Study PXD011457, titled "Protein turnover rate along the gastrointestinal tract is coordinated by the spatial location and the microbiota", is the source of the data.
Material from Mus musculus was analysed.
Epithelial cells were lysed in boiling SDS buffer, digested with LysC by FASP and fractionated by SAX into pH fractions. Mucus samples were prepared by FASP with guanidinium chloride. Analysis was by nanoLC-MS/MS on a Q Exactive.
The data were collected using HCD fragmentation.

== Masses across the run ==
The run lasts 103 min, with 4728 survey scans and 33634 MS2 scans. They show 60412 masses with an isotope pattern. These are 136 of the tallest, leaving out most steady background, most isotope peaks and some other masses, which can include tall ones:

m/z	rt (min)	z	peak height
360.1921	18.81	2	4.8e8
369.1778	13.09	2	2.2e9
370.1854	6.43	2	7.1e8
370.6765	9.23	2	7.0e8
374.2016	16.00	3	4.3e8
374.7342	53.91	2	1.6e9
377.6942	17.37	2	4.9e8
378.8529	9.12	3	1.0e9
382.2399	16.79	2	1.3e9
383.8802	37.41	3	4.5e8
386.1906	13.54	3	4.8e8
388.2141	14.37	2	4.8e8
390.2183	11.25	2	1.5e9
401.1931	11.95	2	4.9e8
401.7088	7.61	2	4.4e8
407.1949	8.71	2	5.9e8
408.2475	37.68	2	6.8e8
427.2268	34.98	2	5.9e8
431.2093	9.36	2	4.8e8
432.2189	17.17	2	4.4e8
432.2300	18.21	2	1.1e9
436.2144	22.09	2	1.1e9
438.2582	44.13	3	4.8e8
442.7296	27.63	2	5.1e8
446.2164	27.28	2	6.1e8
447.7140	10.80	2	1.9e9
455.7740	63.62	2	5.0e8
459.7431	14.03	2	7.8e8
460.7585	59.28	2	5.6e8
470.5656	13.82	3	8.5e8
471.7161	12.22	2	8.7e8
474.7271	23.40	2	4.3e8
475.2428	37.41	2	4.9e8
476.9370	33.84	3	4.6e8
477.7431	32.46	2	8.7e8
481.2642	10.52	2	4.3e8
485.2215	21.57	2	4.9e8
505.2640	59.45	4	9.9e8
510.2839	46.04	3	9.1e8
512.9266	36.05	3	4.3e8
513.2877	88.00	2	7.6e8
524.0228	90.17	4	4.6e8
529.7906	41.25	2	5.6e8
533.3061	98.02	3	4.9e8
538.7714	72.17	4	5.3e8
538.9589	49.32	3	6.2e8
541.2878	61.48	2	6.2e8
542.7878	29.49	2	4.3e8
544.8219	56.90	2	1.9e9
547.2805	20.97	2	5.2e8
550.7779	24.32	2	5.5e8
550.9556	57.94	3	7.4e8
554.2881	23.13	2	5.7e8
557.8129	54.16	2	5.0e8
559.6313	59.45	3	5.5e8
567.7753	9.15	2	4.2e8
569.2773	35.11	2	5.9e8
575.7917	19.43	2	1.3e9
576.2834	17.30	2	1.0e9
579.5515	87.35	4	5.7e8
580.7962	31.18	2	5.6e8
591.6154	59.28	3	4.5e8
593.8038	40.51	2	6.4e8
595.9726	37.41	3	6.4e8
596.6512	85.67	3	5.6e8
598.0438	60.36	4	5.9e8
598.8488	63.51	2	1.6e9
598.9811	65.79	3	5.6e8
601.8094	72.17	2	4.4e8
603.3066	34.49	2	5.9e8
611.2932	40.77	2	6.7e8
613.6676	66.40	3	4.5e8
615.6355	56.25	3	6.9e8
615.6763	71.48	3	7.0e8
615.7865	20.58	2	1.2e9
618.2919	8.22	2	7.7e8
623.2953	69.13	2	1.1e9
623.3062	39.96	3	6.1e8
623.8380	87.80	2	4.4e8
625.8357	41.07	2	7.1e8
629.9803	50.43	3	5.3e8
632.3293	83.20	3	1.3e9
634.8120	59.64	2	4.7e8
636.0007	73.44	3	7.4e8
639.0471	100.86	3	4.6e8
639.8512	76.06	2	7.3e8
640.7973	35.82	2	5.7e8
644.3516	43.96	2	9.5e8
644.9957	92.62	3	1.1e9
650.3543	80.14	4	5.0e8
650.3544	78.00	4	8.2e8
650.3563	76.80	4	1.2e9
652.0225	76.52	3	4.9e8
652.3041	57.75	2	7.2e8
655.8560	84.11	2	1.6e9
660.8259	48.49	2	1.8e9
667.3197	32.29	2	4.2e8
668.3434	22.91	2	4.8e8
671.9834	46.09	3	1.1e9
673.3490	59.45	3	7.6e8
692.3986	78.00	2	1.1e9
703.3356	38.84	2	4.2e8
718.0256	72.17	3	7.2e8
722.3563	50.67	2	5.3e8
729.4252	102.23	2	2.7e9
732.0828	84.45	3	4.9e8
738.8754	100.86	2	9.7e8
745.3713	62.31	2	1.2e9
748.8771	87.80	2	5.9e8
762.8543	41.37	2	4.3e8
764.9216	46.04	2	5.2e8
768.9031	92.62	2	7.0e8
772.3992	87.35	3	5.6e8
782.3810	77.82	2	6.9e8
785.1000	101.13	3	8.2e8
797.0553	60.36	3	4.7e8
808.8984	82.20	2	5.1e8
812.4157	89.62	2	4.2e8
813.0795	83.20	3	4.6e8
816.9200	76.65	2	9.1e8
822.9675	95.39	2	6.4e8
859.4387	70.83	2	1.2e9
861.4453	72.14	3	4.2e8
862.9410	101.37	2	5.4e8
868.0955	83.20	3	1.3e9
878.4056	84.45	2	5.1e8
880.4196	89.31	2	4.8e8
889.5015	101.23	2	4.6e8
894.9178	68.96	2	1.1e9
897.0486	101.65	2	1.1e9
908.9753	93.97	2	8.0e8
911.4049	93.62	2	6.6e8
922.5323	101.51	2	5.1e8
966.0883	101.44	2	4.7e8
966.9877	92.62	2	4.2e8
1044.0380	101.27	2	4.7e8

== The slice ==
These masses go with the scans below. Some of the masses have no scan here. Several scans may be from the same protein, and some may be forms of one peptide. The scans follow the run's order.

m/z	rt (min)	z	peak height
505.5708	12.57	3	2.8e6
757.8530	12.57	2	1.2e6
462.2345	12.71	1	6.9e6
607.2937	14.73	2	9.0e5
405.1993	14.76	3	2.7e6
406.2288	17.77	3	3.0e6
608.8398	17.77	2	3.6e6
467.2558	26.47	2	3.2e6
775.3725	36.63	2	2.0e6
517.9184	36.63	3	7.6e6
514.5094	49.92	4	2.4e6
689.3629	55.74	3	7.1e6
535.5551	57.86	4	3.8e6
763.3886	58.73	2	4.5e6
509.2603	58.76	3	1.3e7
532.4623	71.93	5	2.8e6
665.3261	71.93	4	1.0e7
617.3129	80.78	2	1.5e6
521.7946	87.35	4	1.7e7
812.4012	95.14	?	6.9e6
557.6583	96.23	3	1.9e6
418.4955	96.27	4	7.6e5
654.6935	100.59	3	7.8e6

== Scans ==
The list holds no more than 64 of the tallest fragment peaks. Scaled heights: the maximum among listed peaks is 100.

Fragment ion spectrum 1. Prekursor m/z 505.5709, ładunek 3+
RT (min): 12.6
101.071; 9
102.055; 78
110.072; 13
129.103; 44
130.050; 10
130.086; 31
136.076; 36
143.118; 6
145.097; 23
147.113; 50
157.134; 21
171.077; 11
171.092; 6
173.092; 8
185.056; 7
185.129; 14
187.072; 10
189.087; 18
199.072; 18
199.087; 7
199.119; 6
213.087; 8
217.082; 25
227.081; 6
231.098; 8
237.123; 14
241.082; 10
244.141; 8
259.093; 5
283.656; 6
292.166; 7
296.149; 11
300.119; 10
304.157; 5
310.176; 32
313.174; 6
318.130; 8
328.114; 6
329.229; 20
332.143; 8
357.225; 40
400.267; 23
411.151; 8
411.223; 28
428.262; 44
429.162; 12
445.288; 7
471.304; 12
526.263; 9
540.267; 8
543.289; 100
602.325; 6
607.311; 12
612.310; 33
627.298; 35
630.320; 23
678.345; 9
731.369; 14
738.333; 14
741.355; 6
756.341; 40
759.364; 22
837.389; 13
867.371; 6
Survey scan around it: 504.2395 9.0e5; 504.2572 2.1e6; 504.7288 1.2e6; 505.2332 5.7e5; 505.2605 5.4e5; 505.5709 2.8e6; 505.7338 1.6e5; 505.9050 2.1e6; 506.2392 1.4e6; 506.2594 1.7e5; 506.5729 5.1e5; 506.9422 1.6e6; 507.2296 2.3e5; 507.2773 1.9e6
Best candidate: RSIADSEESETYK
Estimated confidence: 99%
Peak annotations:
147.113: y1 +K
310.176: y2 +Y
411.223: y3 +T
540.267: y4 +E
627.298: y5 +S
756.341: y6 +E
244.141: b2 +RS
357.225: b3 +I
428.262: b4 +A
543.289: b5 +D
630.320: b6 +S
759.364: b7 +E
129.103: y1-H2O
130.086: y1-NH3
292.166: y2-H2O
738.333: y6-H2O
867.371: y7-H2O
526.263: b5-NH3
612.310: b6-H2O
741.355: b7-H2O
329.229: a3
400.267: a4
602.325: a6
731.369: a7
157.134: int(IA-CO)
185.129: int(IA)
187.072: int(AD)
189.087: int(SE-CO)
199.072: int(SE-H2O)
213.087: int(ET-H2O)
217.082: int(SE)
231.098: int(ET)
241.082: int(EE-H2O)
259.093: int(EE)
300.119: int(SET-H2O)
318.130: int(SET)
102.055: imm. E
136.076: imm. Y

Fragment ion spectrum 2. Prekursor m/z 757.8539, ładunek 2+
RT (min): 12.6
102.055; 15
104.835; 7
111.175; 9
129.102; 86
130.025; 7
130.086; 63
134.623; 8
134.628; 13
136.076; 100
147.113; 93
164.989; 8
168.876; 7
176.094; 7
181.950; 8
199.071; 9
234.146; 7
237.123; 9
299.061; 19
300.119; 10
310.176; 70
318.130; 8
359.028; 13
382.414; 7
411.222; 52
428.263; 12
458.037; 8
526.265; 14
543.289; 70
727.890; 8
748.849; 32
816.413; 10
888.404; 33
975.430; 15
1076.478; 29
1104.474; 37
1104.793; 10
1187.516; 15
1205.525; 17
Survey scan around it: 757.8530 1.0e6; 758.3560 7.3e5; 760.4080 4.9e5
Same neutral mass as scan 1, in a different charge state and at about the same time. The peaks in common include scan 1's b4, b5, y1, y2 and y3.
Best candidate: RSIADSEESETYK
Estimated confidence: 99%
Peak annotations:
147.113: y1 +K
310.176: y2 +Y
411.222: y3 +T
428.263: b4
543.289: b5 +D
888.404: b8 +SEE
975.430: b9 +S
1104.474: b10 +E
1205.525: b11 +T
129.102: y1-H2O
130.086: y1-NH3
526.265: b5-NH3
1187.516: b11-H2O
1076.478: a10
748.849: parent-H2O++
300.119: int(SET-H2O)
318.130: int(SET)
102.055: imm. E
136.076: imm. Y

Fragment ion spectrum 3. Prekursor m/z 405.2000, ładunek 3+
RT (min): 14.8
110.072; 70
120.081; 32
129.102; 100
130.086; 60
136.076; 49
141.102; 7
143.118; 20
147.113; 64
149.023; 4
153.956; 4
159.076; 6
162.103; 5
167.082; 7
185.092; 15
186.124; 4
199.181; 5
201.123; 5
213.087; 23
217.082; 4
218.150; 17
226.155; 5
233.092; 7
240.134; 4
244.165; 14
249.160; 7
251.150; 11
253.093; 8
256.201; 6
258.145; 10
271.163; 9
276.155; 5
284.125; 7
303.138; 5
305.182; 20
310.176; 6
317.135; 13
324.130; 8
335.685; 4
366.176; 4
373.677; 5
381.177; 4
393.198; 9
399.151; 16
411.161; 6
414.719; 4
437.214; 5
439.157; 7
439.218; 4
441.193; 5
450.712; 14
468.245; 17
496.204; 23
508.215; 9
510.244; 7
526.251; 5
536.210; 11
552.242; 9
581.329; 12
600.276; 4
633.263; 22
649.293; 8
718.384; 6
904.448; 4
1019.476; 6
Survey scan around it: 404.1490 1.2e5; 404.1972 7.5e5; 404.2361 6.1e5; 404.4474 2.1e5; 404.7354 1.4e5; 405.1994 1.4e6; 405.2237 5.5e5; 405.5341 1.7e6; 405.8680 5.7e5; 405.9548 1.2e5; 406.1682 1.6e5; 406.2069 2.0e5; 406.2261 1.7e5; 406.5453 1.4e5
Best candidate: PPDADHLYSAK
Estimated confidence: 99%
Peak annotations:
147.113: y1 +K
218.150: y2 +A
305.182: y3 +S
468.245: y4 +Y
581.329: y5 +L
718.384: y6 +H
904.448: y8 +AD
1019.476: y9 +D
510.244: y9++
381.177: b4
496.204: b5 +D
633.263: b6 +H
317.135: b6++
373.677: b7++ +L
129.102: y1-H2O
130.086: y1-NH3
201.123: y2-NH3
159.076: int(SA)
185.092: int(PD-CO)
213.087: int(PD)
251.150: int(HL)
253.093: int(DH)
284.125: int(PDA)
324.130: int(ADH)
366.176: int(DHL)
399.151: int(PDAD)
437.214: int(ADHL)
439.157: int(DADH)
536.210: int(PDADH)
649.293: int(PDADHL)
110.072: imm. H
136.076: imm. Y

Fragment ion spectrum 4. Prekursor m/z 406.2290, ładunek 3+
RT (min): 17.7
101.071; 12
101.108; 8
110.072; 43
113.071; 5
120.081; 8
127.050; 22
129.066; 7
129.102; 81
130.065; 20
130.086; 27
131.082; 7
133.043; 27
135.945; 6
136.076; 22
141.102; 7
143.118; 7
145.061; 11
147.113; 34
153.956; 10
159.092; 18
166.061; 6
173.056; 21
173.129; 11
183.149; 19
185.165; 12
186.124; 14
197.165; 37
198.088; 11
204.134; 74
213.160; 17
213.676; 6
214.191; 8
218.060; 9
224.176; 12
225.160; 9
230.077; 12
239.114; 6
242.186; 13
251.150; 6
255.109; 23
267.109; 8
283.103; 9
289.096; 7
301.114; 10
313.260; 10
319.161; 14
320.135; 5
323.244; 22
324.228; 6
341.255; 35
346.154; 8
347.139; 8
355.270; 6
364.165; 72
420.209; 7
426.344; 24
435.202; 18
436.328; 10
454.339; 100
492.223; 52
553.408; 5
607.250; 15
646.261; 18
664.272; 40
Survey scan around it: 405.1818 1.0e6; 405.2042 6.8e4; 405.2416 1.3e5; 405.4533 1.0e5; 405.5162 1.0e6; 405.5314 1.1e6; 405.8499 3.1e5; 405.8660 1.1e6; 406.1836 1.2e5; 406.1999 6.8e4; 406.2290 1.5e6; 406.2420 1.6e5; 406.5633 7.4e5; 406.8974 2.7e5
Best candidate: KLVIVGDGAC(cam)GK
Estimated confidence: 99%
Peak annotations:
147.113: y1 +K
204.134: y2 +G
364.165: y3 +C(cam)
435.202: y4 +A
492.223: y5 +G
607.250: y6 +D
664.272: y7 +G
242.186: b2 +KL
341.255: b3 +V
454.339: b4 +I
553.408: b5 +V
129.102: y1-H2O
130.086: y1-NH3
186.124: y2-H2O
346.154: y3-H2O
347.139: y3-NH3
646.261: y7-H2O
224.176: b2-H2O
225.160: b2-NH3
323.244: b3-H2O
324.228: b3-NH3
436.328: b4-H2O
101.108: a1
214.191: a2
313.260: a3
426.344: a4
101.071: int(GA-CO)
129.066: int(GA)
145.061: int(GD-CO)
173.056: int(GD)
185.165: int(LV-CO)
213.160: int(LV)
218.060: int(C(cam)G)
230.077: int(GDG)
289.096: int(GAC(cam))
301.114: int(GDGA)
133.043: imm. C(cam)

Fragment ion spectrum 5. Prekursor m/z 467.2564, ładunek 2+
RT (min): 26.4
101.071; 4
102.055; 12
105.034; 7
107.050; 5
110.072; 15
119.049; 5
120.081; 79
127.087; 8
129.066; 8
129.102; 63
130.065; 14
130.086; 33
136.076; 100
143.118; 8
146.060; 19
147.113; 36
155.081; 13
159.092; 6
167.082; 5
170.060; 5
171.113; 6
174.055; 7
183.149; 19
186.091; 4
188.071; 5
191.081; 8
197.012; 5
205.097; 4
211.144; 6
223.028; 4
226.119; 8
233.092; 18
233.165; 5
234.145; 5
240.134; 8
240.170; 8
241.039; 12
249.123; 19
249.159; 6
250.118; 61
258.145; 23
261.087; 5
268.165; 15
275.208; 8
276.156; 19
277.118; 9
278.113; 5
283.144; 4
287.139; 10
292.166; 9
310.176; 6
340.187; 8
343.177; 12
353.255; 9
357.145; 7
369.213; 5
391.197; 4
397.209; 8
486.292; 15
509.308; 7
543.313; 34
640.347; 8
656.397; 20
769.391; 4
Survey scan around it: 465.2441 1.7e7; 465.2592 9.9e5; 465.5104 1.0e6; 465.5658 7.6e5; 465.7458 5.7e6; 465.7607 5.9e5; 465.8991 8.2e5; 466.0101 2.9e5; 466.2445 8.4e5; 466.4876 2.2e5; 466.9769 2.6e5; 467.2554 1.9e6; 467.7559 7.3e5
Best candidate: NYLGPIEK
Estimated confidence: 99%
Peak annotations:
147.113: y1 +K
276.156: y2 +E
486.292: y4 +PI
543.313: y5 +G
656.397: y6 +L
278.113: b2 +NY
391.197: b3 +L
129.102: y1-H2O
130.086: y1-NH3
258.145: y2-H2O
261.087: b2-NH3
640.347: b6-H2O
769.391: b7-H2O
250.118: a2
127.087: int(GP-CO)
143.118: int(LG-CO)
155.081: int(GP)
171.113: int(LG)
183.149: int(PI-CO)
211.144: int(PI)
268.165: int(LGP)
340.187: int(PIE)
397.209: int(GPIE)
102.055: imm. E
136.076: imm. Y

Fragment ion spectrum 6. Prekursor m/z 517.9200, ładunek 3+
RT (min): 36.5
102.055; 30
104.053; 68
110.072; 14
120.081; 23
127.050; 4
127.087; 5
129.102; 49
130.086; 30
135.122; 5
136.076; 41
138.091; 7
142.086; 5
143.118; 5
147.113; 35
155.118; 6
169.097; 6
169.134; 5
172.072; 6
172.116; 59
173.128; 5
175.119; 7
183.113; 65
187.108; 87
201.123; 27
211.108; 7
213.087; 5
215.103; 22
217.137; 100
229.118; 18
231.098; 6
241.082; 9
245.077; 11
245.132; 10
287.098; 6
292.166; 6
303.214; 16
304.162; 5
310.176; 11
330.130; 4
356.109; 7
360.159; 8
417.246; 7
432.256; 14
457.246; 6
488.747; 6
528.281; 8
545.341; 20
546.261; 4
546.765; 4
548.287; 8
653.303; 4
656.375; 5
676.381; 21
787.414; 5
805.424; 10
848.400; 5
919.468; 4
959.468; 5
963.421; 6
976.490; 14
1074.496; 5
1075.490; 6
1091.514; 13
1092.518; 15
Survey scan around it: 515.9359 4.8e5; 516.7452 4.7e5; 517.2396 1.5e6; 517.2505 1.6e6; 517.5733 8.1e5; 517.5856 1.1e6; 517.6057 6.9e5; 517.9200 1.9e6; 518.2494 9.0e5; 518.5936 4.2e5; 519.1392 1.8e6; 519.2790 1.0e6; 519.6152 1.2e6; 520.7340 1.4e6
Best candidate: MLDVDGNEMIERK picked at isotope +2
Estimated confidence: 99%
Peak annotations:
147.113: y1 +K
303.214: y2 +R
432.256: y3 +E
545.341: y4 +I
676.381: y5 +M
805.424: y6 +E
919.468: y7 +N
976.490: y8 +G
488.747: y8++
1091.514: y9 +D
546.261: y9++
653.303: y11++ +DV
245.132: b2 +ML
360.159: b3 +D
129.102: y1-H2O
130.086: y1-NH3
787.414: y6-H2O
959.468: y8-NH3
1074.496: y9-NH3
217.137: a2
287.098: int(DGN)
330.130: int(DVD)
102.055: imm. E
104.053: imm. M
546.765: y9++ isotope
1075.490: y9-NH3 isotope
1092.518: y9 isotope

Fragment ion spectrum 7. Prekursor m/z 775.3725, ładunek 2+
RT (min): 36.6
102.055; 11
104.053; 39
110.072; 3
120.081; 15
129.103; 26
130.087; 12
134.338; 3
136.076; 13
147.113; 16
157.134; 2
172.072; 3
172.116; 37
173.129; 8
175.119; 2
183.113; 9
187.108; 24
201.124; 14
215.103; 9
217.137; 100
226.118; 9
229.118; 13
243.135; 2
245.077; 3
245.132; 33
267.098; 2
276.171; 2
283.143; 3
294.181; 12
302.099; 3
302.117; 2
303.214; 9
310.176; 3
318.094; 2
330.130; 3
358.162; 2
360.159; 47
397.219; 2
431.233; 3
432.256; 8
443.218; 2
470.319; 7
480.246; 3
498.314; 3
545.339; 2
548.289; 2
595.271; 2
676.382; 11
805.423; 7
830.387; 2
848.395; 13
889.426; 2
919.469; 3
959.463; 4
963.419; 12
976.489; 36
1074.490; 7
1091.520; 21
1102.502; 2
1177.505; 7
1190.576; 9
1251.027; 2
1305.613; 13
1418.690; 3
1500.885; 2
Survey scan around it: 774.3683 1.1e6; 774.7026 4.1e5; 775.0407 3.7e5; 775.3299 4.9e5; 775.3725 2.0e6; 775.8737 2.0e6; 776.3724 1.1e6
Best candidate: MLDVDGNEMIERK
Estimated confidence: 99%
Peak annotations:
147.113: y1 +K
303.214: y2 +R
432.256: y3 +E
545.339: y4 +I
676.382: y5 +M
805.423: y6 +E
919.469: y7 +N
976.489: y8 +G
1091.520: y9 +D
1190.576: y10 +V
1305.613: y11 +D
1418.690: y12 +L
245.132: b2 +ML
360.159: b3 +D
129.103: y1-H2O
130.087: y1-NH3
959.463: y8-NH3
1074.490: y9-NH3
217.137: a2
172.072: int(GN)
187.108: int(DV-CO)
201.124: int(LD-CO)
215.103: int(DV)
229.118: int(LD)
243.135: int(IE)
330.130: int(DVD)
102.055: imm. E
104.053: imm. M

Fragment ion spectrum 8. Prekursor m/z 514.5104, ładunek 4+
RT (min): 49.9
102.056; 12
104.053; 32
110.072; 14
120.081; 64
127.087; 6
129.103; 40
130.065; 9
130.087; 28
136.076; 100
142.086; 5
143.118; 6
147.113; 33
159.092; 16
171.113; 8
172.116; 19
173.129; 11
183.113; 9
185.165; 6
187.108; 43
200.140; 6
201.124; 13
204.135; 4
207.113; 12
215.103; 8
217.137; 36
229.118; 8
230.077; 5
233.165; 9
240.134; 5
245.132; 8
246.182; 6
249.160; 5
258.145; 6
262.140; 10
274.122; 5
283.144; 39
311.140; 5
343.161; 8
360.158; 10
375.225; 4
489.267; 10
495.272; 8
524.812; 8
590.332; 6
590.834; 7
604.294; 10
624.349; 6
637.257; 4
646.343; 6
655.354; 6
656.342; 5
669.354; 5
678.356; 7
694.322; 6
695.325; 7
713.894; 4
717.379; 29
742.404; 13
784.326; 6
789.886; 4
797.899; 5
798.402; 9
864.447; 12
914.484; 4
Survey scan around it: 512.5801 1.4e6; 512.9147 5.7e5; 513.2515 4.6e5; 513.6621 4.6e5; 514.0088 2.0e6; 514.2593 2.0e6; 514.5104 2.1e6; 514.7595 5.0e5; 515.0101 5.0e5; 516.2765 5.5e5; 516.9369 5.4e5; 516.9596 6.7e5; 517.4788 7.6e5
Best candidate: MLDVDGNEMIERKEFVK picked at isotope +2
Estimated confidence: 90%
Peak annotations:
147.113: y1 +K
246.182: y2 +V
524.812: y8++
590.332: y9++ +M
797.899: y13++
245.132: b2 +ML
360.158: b3 +D
129.103: y1-H2O
130.087: y1-NH3
646.343: y10-NH3++
217.137: a2
102.056: imm. E
104.053: imm. M
120.081: imm. F
590.834: y9++ isotope
798.402: y13++ isotope

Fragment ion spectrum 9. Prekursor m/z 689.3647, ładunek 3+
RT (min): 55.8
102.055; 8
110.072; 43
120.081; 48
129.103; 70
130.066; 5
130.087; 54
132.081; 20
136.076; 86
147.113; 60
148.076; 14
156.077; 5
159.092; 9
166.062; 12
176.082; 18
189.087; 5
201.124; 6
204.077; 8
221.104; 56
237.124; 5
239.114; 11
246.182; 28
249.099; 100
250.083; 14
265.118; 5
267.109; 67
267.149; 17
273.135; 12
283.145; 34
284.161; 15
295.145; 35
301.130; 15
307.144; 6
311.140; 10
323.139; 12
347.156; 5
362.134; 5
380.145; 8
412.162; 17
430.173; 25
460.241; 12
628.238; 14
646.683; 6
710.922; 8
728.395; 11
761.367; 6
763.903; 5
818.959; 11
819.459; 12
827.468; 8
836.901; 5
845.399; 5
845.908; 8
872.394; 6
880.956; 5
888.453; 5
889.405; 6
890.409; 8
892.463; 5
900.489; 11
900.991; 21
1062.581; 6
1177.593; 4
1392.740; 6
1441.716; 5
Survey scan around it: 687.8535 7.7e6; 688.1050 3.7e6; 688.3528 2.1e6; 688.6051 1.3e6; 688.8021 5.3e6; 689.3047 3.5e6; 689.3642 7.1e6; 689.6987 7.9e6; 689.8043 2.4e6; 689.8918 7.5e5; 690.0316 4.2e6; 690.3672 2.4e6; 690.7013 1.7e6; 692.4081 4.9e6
Best candidate: EHYTDLKDRPFFTGLVK
Estimated confidence: 90%
Peak annotations:
147.113: y1 +K
246.182: y2 +V
710.922: y12++
818.959: y14++ +TD
900.489: y15++ +Y
267.109: b2 +EH
430.173: b3 +Y
129.103: y1-H2O
130.087: y1-NH3
249.099: b2-H2O
412.162: b3-H2O
628.238: b5-H2O
845.399: b14-H2O++
102.055: a1
239.114: a2
237.124: int(YT-CO)
265.118: int(YT)
267.149: int(FF-CO)
273.135: int(HY-CO)
295.145: int(FF)
301.130: int(HY)
362.134: int(YTD-H2O)
380.145: int(YTD)
110.072: imm. H
120.081: imm. F
136.076: imm. Y
819.459: y14++ isotope
845.908: b14-H2O++ isotope
900.991: y15++ isotope

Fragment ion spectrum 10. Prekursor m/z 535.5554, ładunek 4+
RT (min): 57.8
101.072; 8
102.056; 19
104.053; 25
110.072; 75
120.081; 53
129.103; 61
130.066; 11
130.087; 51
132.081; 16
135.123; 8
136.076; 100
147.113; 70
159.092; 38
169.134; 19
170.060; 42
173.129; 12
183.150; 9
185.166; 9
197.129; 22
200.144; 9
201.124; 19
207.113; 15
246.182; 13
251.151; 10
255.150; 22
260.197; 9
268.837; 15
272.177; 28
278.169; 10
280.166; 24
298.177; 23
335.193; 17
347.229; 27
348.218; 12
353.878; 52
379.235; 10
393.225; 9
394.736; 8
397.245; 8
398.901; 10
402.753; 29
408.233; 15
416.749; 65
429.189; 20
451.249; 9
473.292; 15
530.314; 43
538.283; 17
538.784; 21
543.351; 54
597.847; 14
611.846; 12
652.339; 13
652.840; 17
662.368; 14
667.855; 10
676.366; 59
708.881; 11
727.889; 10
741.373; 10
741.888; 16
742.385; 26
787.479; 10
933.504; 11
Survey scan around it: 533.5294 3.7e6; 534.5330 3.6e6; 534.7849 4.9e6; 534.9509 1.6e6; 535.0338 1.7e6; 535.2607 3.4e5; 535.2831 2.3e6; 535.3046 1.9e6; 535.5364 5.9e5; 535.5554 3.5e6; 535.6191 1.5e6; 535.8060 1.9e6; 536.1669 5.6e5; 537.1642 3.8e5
Best candidate: RRAIPTHLNYEMLPVTVK picked at isotope +1
Estimated confidence: 99%
Peak annotations:
147.113: y1 +K
246.182: y2 +V
347.229: y3 +T
543.351: y5 +PV
272.177: y5++
787.479: y7 +ML
348.218: b6++
416.749: b7++ +H
278.169: b7+++
473.292: b8++ +L
530.314: b9++ +N
353.878: b9+++
611.846: b10++ +Y
408.233: b10+++
676.366: b11++ +E
451.249: b11+++
741.888: b12++ +M
129.103: y1-H2O
130.087: y1-NH3
667.855: b11-NH3++
169.134: int(PV-CO)
173.129: int(VT-CO)
197.129: int(PV)
201.124: int(VT)
251.151: int(HL)
280.166: int(PVT-H2O)
298.177: int(PVT)
397.245: int(PVTV)
102.056: imm. E
104.053: imm. M
110.072: imm. H
136.076: imm. Y
742.385: b12++ isotope

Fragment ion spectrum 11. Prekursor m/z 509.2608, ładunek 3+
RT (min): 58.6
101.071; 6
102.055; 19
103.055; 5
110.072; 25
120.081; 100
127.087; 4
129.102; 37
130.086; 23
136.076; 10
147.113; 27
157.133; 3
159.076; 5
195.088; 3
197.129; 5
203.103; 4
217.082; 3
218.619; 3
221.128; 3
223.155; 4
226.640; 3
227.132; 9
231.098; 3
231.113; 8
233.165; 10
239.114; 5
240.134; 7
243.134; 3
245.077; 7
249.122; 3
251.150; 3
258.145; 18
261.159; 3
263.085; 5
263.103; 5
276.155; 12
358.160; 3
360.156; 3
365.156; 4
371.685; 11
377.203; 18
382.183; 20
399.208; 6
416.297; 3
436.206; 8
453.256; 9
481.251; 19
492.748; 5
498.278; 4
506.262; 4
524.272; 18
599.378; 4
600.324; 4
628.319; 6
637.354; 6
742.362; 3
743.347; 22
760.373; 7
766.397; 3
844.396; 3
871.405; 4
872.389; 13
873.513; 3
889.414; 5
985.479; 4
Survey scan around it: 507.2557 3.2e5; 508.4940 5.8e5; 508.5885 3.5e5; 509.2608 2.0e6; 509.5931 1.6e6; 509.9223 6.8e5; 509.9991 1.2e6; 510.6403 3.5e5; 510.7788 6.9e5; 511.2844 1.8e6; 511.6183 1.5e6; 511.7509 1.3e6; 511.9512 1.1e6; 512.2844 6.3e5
Best candidate: QNRVFDELFTEK
Estimated confidence: 99%
Peak annotations:
147.113: y1 +K
276.155: y2 +E
377.203: y3 +T
524.272: y4 +F
637.354: y5 +L
766.397: y6 +E
399.208: b3 +QNR
498.278: b4 +V
760.373: b6 +FD
889.414: b7 +E
129.102: y1-H2O
130.086: y1-NH3
258.145: y2-H2O
506.262: y4-H2O
382.183: b3-NH3
481.251: b4-NH3
628.319: b5-NH3
742.362: b6-H2O
743.347: b6-NH3
371.685: b6-H2O++
871.405: b7-H2O
872.389: b7-NH3
436.206: b7-H2O++
985.479: b8-NH3
492.748: b8-H2O++
101.071: a1
203.103: int(TE-CO)
217.082: int(DE-CO)
221.128: int(FT-CO)
231.098: int(TE)
231.113: int(FT-H2O)
233.165: int(LF-CO)
243.134: int(EL)
245.077: int(DE)
249.122: int(FT)
261.159: int(LF)
263.103: int(FD)
358.160: int(DEL)
102.055: imm. E
120.081: imm. F

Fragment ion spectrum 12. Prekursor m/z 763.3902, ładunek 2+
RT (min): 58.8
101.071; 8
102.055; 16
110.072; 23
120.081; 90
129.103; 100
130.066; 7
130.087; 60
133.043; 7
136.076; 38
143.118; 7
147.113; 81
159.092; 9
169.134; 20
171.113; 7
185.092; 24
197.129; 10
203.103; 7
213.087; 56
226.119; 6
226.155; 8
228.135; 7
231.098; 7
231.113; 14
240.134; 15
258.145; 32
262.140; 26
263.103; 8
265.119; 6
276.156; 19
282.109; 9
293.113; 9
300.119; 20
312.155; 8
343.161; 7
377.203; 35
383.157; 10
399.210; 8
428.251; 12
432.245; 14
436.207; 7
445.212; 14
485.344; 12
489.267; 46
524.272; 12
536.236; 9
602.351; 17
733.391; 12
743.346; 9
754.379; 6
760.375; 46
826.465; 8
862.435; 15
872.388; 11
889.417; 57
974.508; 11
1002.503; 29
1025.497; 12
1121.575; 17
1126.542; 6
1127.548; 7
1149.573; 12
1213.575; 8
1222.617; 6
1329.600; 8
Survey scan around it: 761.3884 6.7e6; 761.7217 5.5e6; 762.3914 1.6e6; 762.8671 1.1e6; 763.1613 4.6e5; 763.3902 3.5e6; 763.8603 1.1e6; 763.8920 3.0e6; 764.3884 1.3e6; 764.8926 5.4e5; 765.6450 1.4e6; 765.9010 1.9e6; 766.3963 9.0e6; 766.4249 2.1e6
The same neutral mass as scan 11, at another charge and at about the same time. Recurring here: scan 11's b3, b6, b7, y1, y2, y3 and y4.
Best candidate: QNRVFDELFTEK
Estimated confidence: 99%
Peak annotations:
147.113: y1 +K
276.156: y2 +E
377.203: y3 +T
524.272: y4 +F
399.210: b3 +QNR
760.375: b6 +VFD
889.417: b7 +E
445.212: b7++
1002.503: b8 +L
1149.573: b9 +F
129.103: y1-H2O
130.087: y1-NH3
258.145: y2-H2O
743.346: b6-NH3
872.388: b7-NH3
436.207: b7-H2O++
101.071: a1
974.508: a8
1121.575: a9
754.379: parent-H2O++
203.103: int(TE-CO)
213.087: int(TE-H2O)
231.098: int(TE)
263.103: int(FD)
102.055: imm. E
120.081: imm. F
Likely co-fragmented peptide: VPDSTYEMIGGLDK/2 at m/z 762.86, with b2 197.129, y2 262.140, b3 312.155, y4 432.245, y5 489.267, y6 602.351, y7 733.391, y8 862.435, y9 1025.497, y10 1126.542, y11 1213.575

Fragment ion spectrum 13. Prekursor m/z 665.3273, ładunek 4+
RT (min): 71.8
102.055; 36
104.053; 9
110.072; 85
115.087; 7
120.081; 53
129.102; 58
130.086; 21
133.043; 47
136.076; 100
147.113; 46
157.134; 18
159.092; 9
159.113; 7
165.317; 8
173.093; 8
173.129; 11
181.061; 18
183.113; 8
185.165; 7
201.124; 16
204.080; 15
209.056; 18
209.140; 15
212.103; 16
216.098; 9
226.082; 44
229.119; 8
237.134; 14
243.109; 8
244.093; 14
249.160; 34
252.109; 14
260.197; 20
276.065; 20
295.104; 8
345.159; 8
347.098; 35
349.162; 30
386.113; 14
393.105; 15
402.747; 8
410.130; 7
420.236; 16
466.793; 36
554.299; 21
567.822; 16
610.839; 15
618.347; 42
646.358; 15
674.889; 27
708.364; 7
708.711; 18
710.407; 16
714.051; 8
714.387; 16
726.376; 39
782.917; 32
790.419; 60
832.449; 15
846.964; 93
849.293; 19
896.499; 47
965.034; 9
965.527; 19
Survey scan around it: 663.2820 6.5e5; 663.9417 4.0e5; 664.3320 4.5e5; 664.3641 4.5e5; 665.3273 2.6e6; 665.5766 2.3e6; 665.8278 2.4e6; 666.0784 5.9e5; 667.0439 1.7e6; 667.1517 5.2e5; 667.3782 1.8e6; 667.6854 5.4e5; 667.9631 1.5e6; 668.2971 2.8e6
Best candidate: ENC(cam)DPNHVIC(cam)ALTSDRNLVFRK
Estimated confidence: 99%
Peak annotations:
147.113: y1 +K
466.793: y7++
567.822: y9++ +SD
618.347: y10++ +T
674.889: y11++ +L
710.407: y12++ +A
790.419: y13++ +C(cam)
846.964: y14++ +I
896.499: y15++ +V
965.034: y16++ +H
714.051: y18+++ +PN
244.093: b2 +EN
129.102: y1-H2O
130.086: y1-NH3
226.082: b2-H2O
386.113: b3-H2O
849.293: b7-H2O
102.055: a1
216.098: a2
209.140: int(HV-CO)
212.103: int(PN)
237.134: int(HV)
252.109: int(NH)
276.065: int(C(cam)D)
345.159: int(IC(cam)A)
349.162: int(PNH)
110.072: imm. H
120.081: imm. F
133.043: imm. C(cam)
714.387: y18+++ isotope

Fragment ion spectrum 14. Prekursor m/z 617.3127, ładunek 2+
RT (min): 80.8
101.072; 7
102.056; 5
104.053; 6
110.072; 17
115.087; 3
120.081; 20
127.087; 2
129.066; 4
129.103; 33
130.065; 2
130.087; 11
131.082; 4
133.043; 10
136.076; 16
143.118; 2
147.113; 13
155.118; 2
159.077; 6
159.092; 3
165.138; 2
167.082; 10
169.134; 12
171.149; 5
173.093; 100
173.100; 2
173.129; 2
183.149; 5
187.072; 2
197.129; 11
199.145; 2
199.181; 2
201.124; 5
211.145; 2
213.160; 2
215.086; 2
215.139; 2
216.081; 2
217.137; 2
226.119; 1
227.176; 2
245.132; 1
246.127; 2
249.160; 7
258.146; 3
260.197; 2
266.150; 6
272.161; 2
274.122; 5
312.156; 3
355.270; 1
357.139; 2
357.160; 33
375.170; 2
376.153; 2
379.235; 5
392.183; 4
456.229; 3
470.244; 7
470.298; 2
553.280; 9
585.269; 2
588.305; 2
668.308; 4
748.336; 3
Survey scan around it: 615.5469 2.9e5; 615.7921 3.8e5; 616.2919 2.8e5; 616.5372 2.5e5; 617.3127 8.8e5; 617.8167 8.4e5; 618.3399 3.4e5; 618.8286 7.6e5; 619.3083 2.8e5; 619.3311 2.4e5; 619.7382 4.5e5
Best candidate: IYDPVC(cam)LTVPG
Estimated confidence: 99%
Peak annotations:
173.093: y2 +PG
272.161: y3 +V
392.183: b3 +IYD
588.305: b5 +PV
748.336: b6 +C(cam)
249.160: a2
312.156: int(DPV)
357.160: int(PVC(cam))
375.170: int(C(cam)LT)
376.153: int(YDP)
470.244: int(PVC(cam)L)
133.043: imm. C(cam)
136.076: imm. Y

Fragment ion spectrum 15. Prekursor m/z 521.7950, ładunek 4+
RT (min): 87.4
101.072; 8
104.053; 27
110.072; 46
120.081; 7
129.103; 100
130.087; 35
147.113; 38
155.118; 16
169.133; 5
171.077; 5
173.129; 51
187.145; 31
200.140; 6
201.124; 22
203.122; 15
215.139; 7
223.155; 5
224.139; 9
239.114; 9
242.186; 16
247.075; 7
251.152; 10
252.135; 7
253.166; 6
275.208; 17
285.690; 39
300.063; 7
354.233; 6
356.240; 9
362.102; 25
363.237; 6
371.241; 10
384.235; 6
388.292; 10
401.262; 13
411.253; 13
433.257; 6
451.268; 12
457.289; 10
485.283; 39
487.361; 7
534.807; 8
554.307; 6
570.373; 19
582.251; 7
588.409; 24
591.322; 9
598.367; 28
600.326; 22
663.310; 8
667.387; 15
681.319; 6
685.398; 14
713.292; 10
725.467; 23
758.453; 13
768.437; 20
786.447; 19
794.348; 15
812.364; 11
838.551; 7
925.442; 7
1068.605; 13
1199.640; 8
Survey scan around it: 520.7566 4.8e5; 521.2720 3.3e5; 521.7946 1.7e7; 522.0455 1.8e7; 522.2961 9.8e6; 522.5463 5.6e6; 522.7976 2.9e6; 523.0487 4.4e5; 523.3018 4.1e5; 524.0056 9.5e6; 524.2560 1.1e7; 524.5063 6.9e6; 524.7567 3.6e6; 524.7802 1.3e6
Best candidate: TLRNLSTVMDDIHTVLKK
Estimated confidence: 99%
Peak annotations:
147.113: y1 +K
275.208: y2 +K
388.292: y3 +L
487.361: y4 +V
588.409: y5 +T
725.467: y6 +H
363.237: y6++
838.551: y7 +I
1068.605: y9 +DD
534.807: y9++
1199.640: y10 +M
600.326: y10++
215.139: b2 +TL
371.241: b3 +R
485.283: b4 +N
598.367: b5 +L
685.398: b6 +S
786.447: b7 +T
129.103: y1-H2O
130.087: y1-NH3
354.233: y6-H2O++
591.322: y10-H2O++
667.387: b6-H2O
768.437: b7-H2O
187.145: a2
457.289: a4
570.373: a5
758.453: a7
173.129: int(LS-CO)
201.124: int(LS)
223.155: int(IH-CO)
239.114: int(HT)
242.186: int(LK)
247.075: int(MD)
251.152: int(IH)
362.102: int(MDD)
384.235: int(LRN)
451.268: int(IHTV)
104.053: imm. M
110.072: imm. H

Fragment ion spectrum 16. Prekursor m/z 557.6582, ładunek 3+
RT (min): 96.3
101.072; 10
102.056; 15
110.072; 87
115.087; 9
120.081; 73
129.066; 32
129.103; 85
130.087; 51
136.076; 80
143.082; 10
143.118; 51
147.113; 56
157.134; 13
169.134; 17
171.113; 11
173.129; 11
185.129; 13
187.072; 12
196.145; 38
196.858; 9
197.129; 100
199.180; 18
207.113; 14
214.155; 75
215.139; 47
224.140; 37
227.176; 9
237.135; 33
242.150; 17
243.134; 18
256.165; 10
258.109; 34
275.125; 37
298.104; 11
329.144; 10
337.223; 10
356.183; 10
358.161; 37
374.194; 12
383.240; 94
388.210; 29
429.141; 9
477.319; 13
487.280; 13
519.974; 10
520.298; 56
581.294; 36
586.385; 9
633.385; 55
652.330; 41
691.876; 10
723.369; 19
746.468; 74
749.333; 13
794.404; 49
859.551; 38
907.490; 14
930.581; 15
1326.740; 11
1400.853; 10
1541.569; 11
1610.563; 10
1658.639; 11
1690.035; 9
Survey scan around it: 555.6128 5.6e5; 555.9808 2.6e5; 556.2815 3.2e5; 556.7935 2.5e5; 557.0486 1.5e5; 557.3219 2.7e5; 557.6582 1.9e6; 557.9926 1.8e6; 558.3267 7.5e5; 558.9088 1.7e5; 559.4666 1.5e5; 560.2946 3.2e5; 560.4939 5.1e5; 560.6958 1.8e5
Best candidate: QILEDAAALIIHHVK
Estimated confidence: 99%
Peak annotations:
147.113: y1 +K
383.240: y3 +HV
520.298: y4 +H
633.385: y5 +I
746.468: y6 +I
859.551: y7 +L
930.581: y8 +A
242.150: b2 +QI
129.103: y1-H2O
130.087: y1-NH3
224.140: b2-H2O
337.223: b3-H2O
581.294: b5-H2O
652.330: b6-H2O
723.369: b7-H2O
794.404: b8-H2O
907.490: b9-H2O
101.072: a1
214.155: a2
115.087: int(AA-CO)
143.082: int(AA)
157.134: int(AL-CO)
185.129: int(AL)
187.072: int(DA)
199.180: int(IL-CO)
215.139: int(LE-CO)
227.176: int(IL)
237.135: int(HV)
243.134: int(LE)
256.165: int(AAL)
258.109: int(DAA)
275.125: int(HH)
329.144: int(DAAA)
358.161: int(LED)
374.194: int(HHV)
388.210: int(IHH)
477.319: int(LIIH)
487.280: int(IHHV)
102.056: imm. E
110.072: imm. H

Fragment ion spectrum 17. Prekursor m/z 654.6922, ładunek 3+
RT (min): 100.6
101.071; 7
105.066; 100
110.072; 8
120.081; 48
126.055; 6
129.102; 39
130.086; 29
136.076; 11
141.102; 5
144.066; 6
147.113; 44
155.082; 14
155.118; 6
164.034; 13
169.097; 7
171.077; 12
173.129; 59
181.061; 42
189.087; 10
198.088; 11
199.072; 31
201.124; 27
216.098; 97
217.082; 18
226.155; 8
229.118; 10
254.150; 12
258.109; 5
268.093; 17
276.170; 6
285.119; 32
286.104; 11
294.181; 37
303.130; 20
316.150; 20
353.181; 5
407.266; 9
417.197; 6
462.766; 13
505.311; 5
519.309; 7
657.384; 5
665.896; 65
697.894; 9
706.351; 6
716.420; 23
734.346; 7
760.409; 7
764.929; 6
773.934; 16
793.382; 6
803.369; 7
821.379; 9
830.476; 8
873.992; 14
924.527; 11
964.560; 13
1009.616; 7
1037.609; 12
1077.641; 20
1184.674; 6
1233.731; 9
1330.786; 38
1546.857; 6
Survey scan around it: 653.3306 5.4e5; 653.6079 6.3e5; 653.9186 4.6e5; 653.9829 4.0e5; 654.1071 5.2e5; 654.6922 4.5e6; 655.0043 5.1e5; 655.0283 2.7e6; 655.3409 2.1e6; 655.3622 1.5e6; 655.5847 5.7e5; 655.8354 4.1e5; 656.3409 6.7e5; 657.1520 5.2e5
Best candidate: SQSIDTPGVISRVSQLFK
Estimated confidence: 99%
Peak annotations:
147.113: y1 +K
294.181: y2 +F
407.266: y3 +L
964.560: y8
1077.641: y9 +I
1233.731: y11 +GV
1330.786: y12 +P
665.896: y12++
716.420: y13++ +T
1546.857: y14 +D
773.934: y14++
830.476: y15++ +I
873.992: y16++ +S
216.098: b2 +SQ
303.130: b3 +S
129.102: y1-H2O
130.086: y1-NH3
276.170: y2-H2O
657.384: y12-NH3++
764.929: y14-H2O++
198.088: b2-H2O
199.072: b2-NH3
285.119: b3-H2O
286.104: b3-NH3
155.082: int(PG)
173.129: int(SI-CO)
189.087: int(DT-CO)
201.124: int(SI)
217.082: int(DT)
229.118: int(ID)
254.150: int(PGV)
316.150: int(SID)
417.197: int(SIDT)
101.071: imm. Q
120.081: imm. F

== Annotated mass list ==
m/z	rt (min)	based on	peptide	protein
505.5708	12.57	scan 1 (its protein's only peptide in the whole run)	RSIADSEESETYK	Rtf2 (rests on one peptide)
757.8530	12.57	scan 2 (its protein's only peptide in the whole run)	RSIADSEESETYK	Rtf2 (rests on one peptide)
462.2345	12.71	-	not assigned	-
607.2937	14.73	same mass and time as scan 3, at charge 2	PPDADHLYSAK	Ccar1
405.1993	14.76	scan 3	PPDADHLYSAK	Ccar1
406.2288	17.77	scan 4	KLVIVGDGAC(cam)GK	Rhoa (or a close relative)
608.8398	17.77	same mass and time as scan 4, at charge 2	KLVIVGDGAC(cam)GK	Rhoa (or a close relative)
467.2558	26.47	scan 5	NYLGPIEK	Micu2
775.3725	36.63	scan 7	MLDVDGNEMIERK	Micu2
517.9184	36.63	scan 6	MLDVDGNEMIERK picked at isotope +2	Micu2
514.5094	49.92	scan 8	MLDVDGNEMIERKEFVK picked at isotope +2	Micu2
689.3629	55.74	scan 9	EHYTDLKDRPFFTGLVK	Nme1nme2
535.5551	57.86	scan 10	RRAIPTHLNYEMLPVTVK picked at isotope +1	Sult6b2
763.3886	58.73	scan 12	QNRVFDELFTEK	Sult6b2
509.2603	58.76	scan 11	QNRVFDELFTEK	Sult6b2
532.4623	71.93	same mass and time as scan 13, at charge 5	ENC(cam)DPNHVIC(cam)ALTSDRNLVFRK	Sult6b2
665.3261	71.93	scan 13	ENC(cam)DPNHVIC(cam)ALTSDRNLVFRK	Sult6b2
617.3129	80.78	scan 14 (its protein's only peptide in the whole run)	IYDPVC(cam)LTVPG	Pex7 (rests on one peptide)
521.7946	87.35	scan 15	TLRNLSTVMDDIHTVLKK	Ccar1
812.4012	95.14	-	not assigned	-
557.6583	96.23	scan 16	QILEDAAALIIHHVK	Sin3a
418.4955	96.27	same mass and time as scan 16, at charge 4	QILEDAAALIIHHVK	Sin3a
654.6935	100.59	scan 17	SQSIDTPGVISRVSQLFK	Sin3a

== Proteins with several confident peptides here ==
- Scans 3 and 15: 2 peptides of Cell division cycle and apoptosis regulator protein 1 (Ccar1, Q8CH18). These scans cover residues 435-445 and 1110-1127 of its 1146 residues.
- Scans 5, 6, 7 and 8: 3 peptides of Calcium uptake protein 2, mitochondrial (Micu2, Q8CD10). These scans cover residues 72-79 and 180-196 of its 432 residues.
- Scans 10, 11, 12 and 13: 3 peptides of Sulfotransferase (Sult6b2, B7ZWN4). These scans cover residues 88-105, 225-246 and 260-271 of its 290 residues.
- Scans 16 and 17: 2 peptides of Paired amphipathic helix protein Sin3a (Sin3a, Q60520). These scans cover residues 156-173 and 786-800 of its 1274 residues.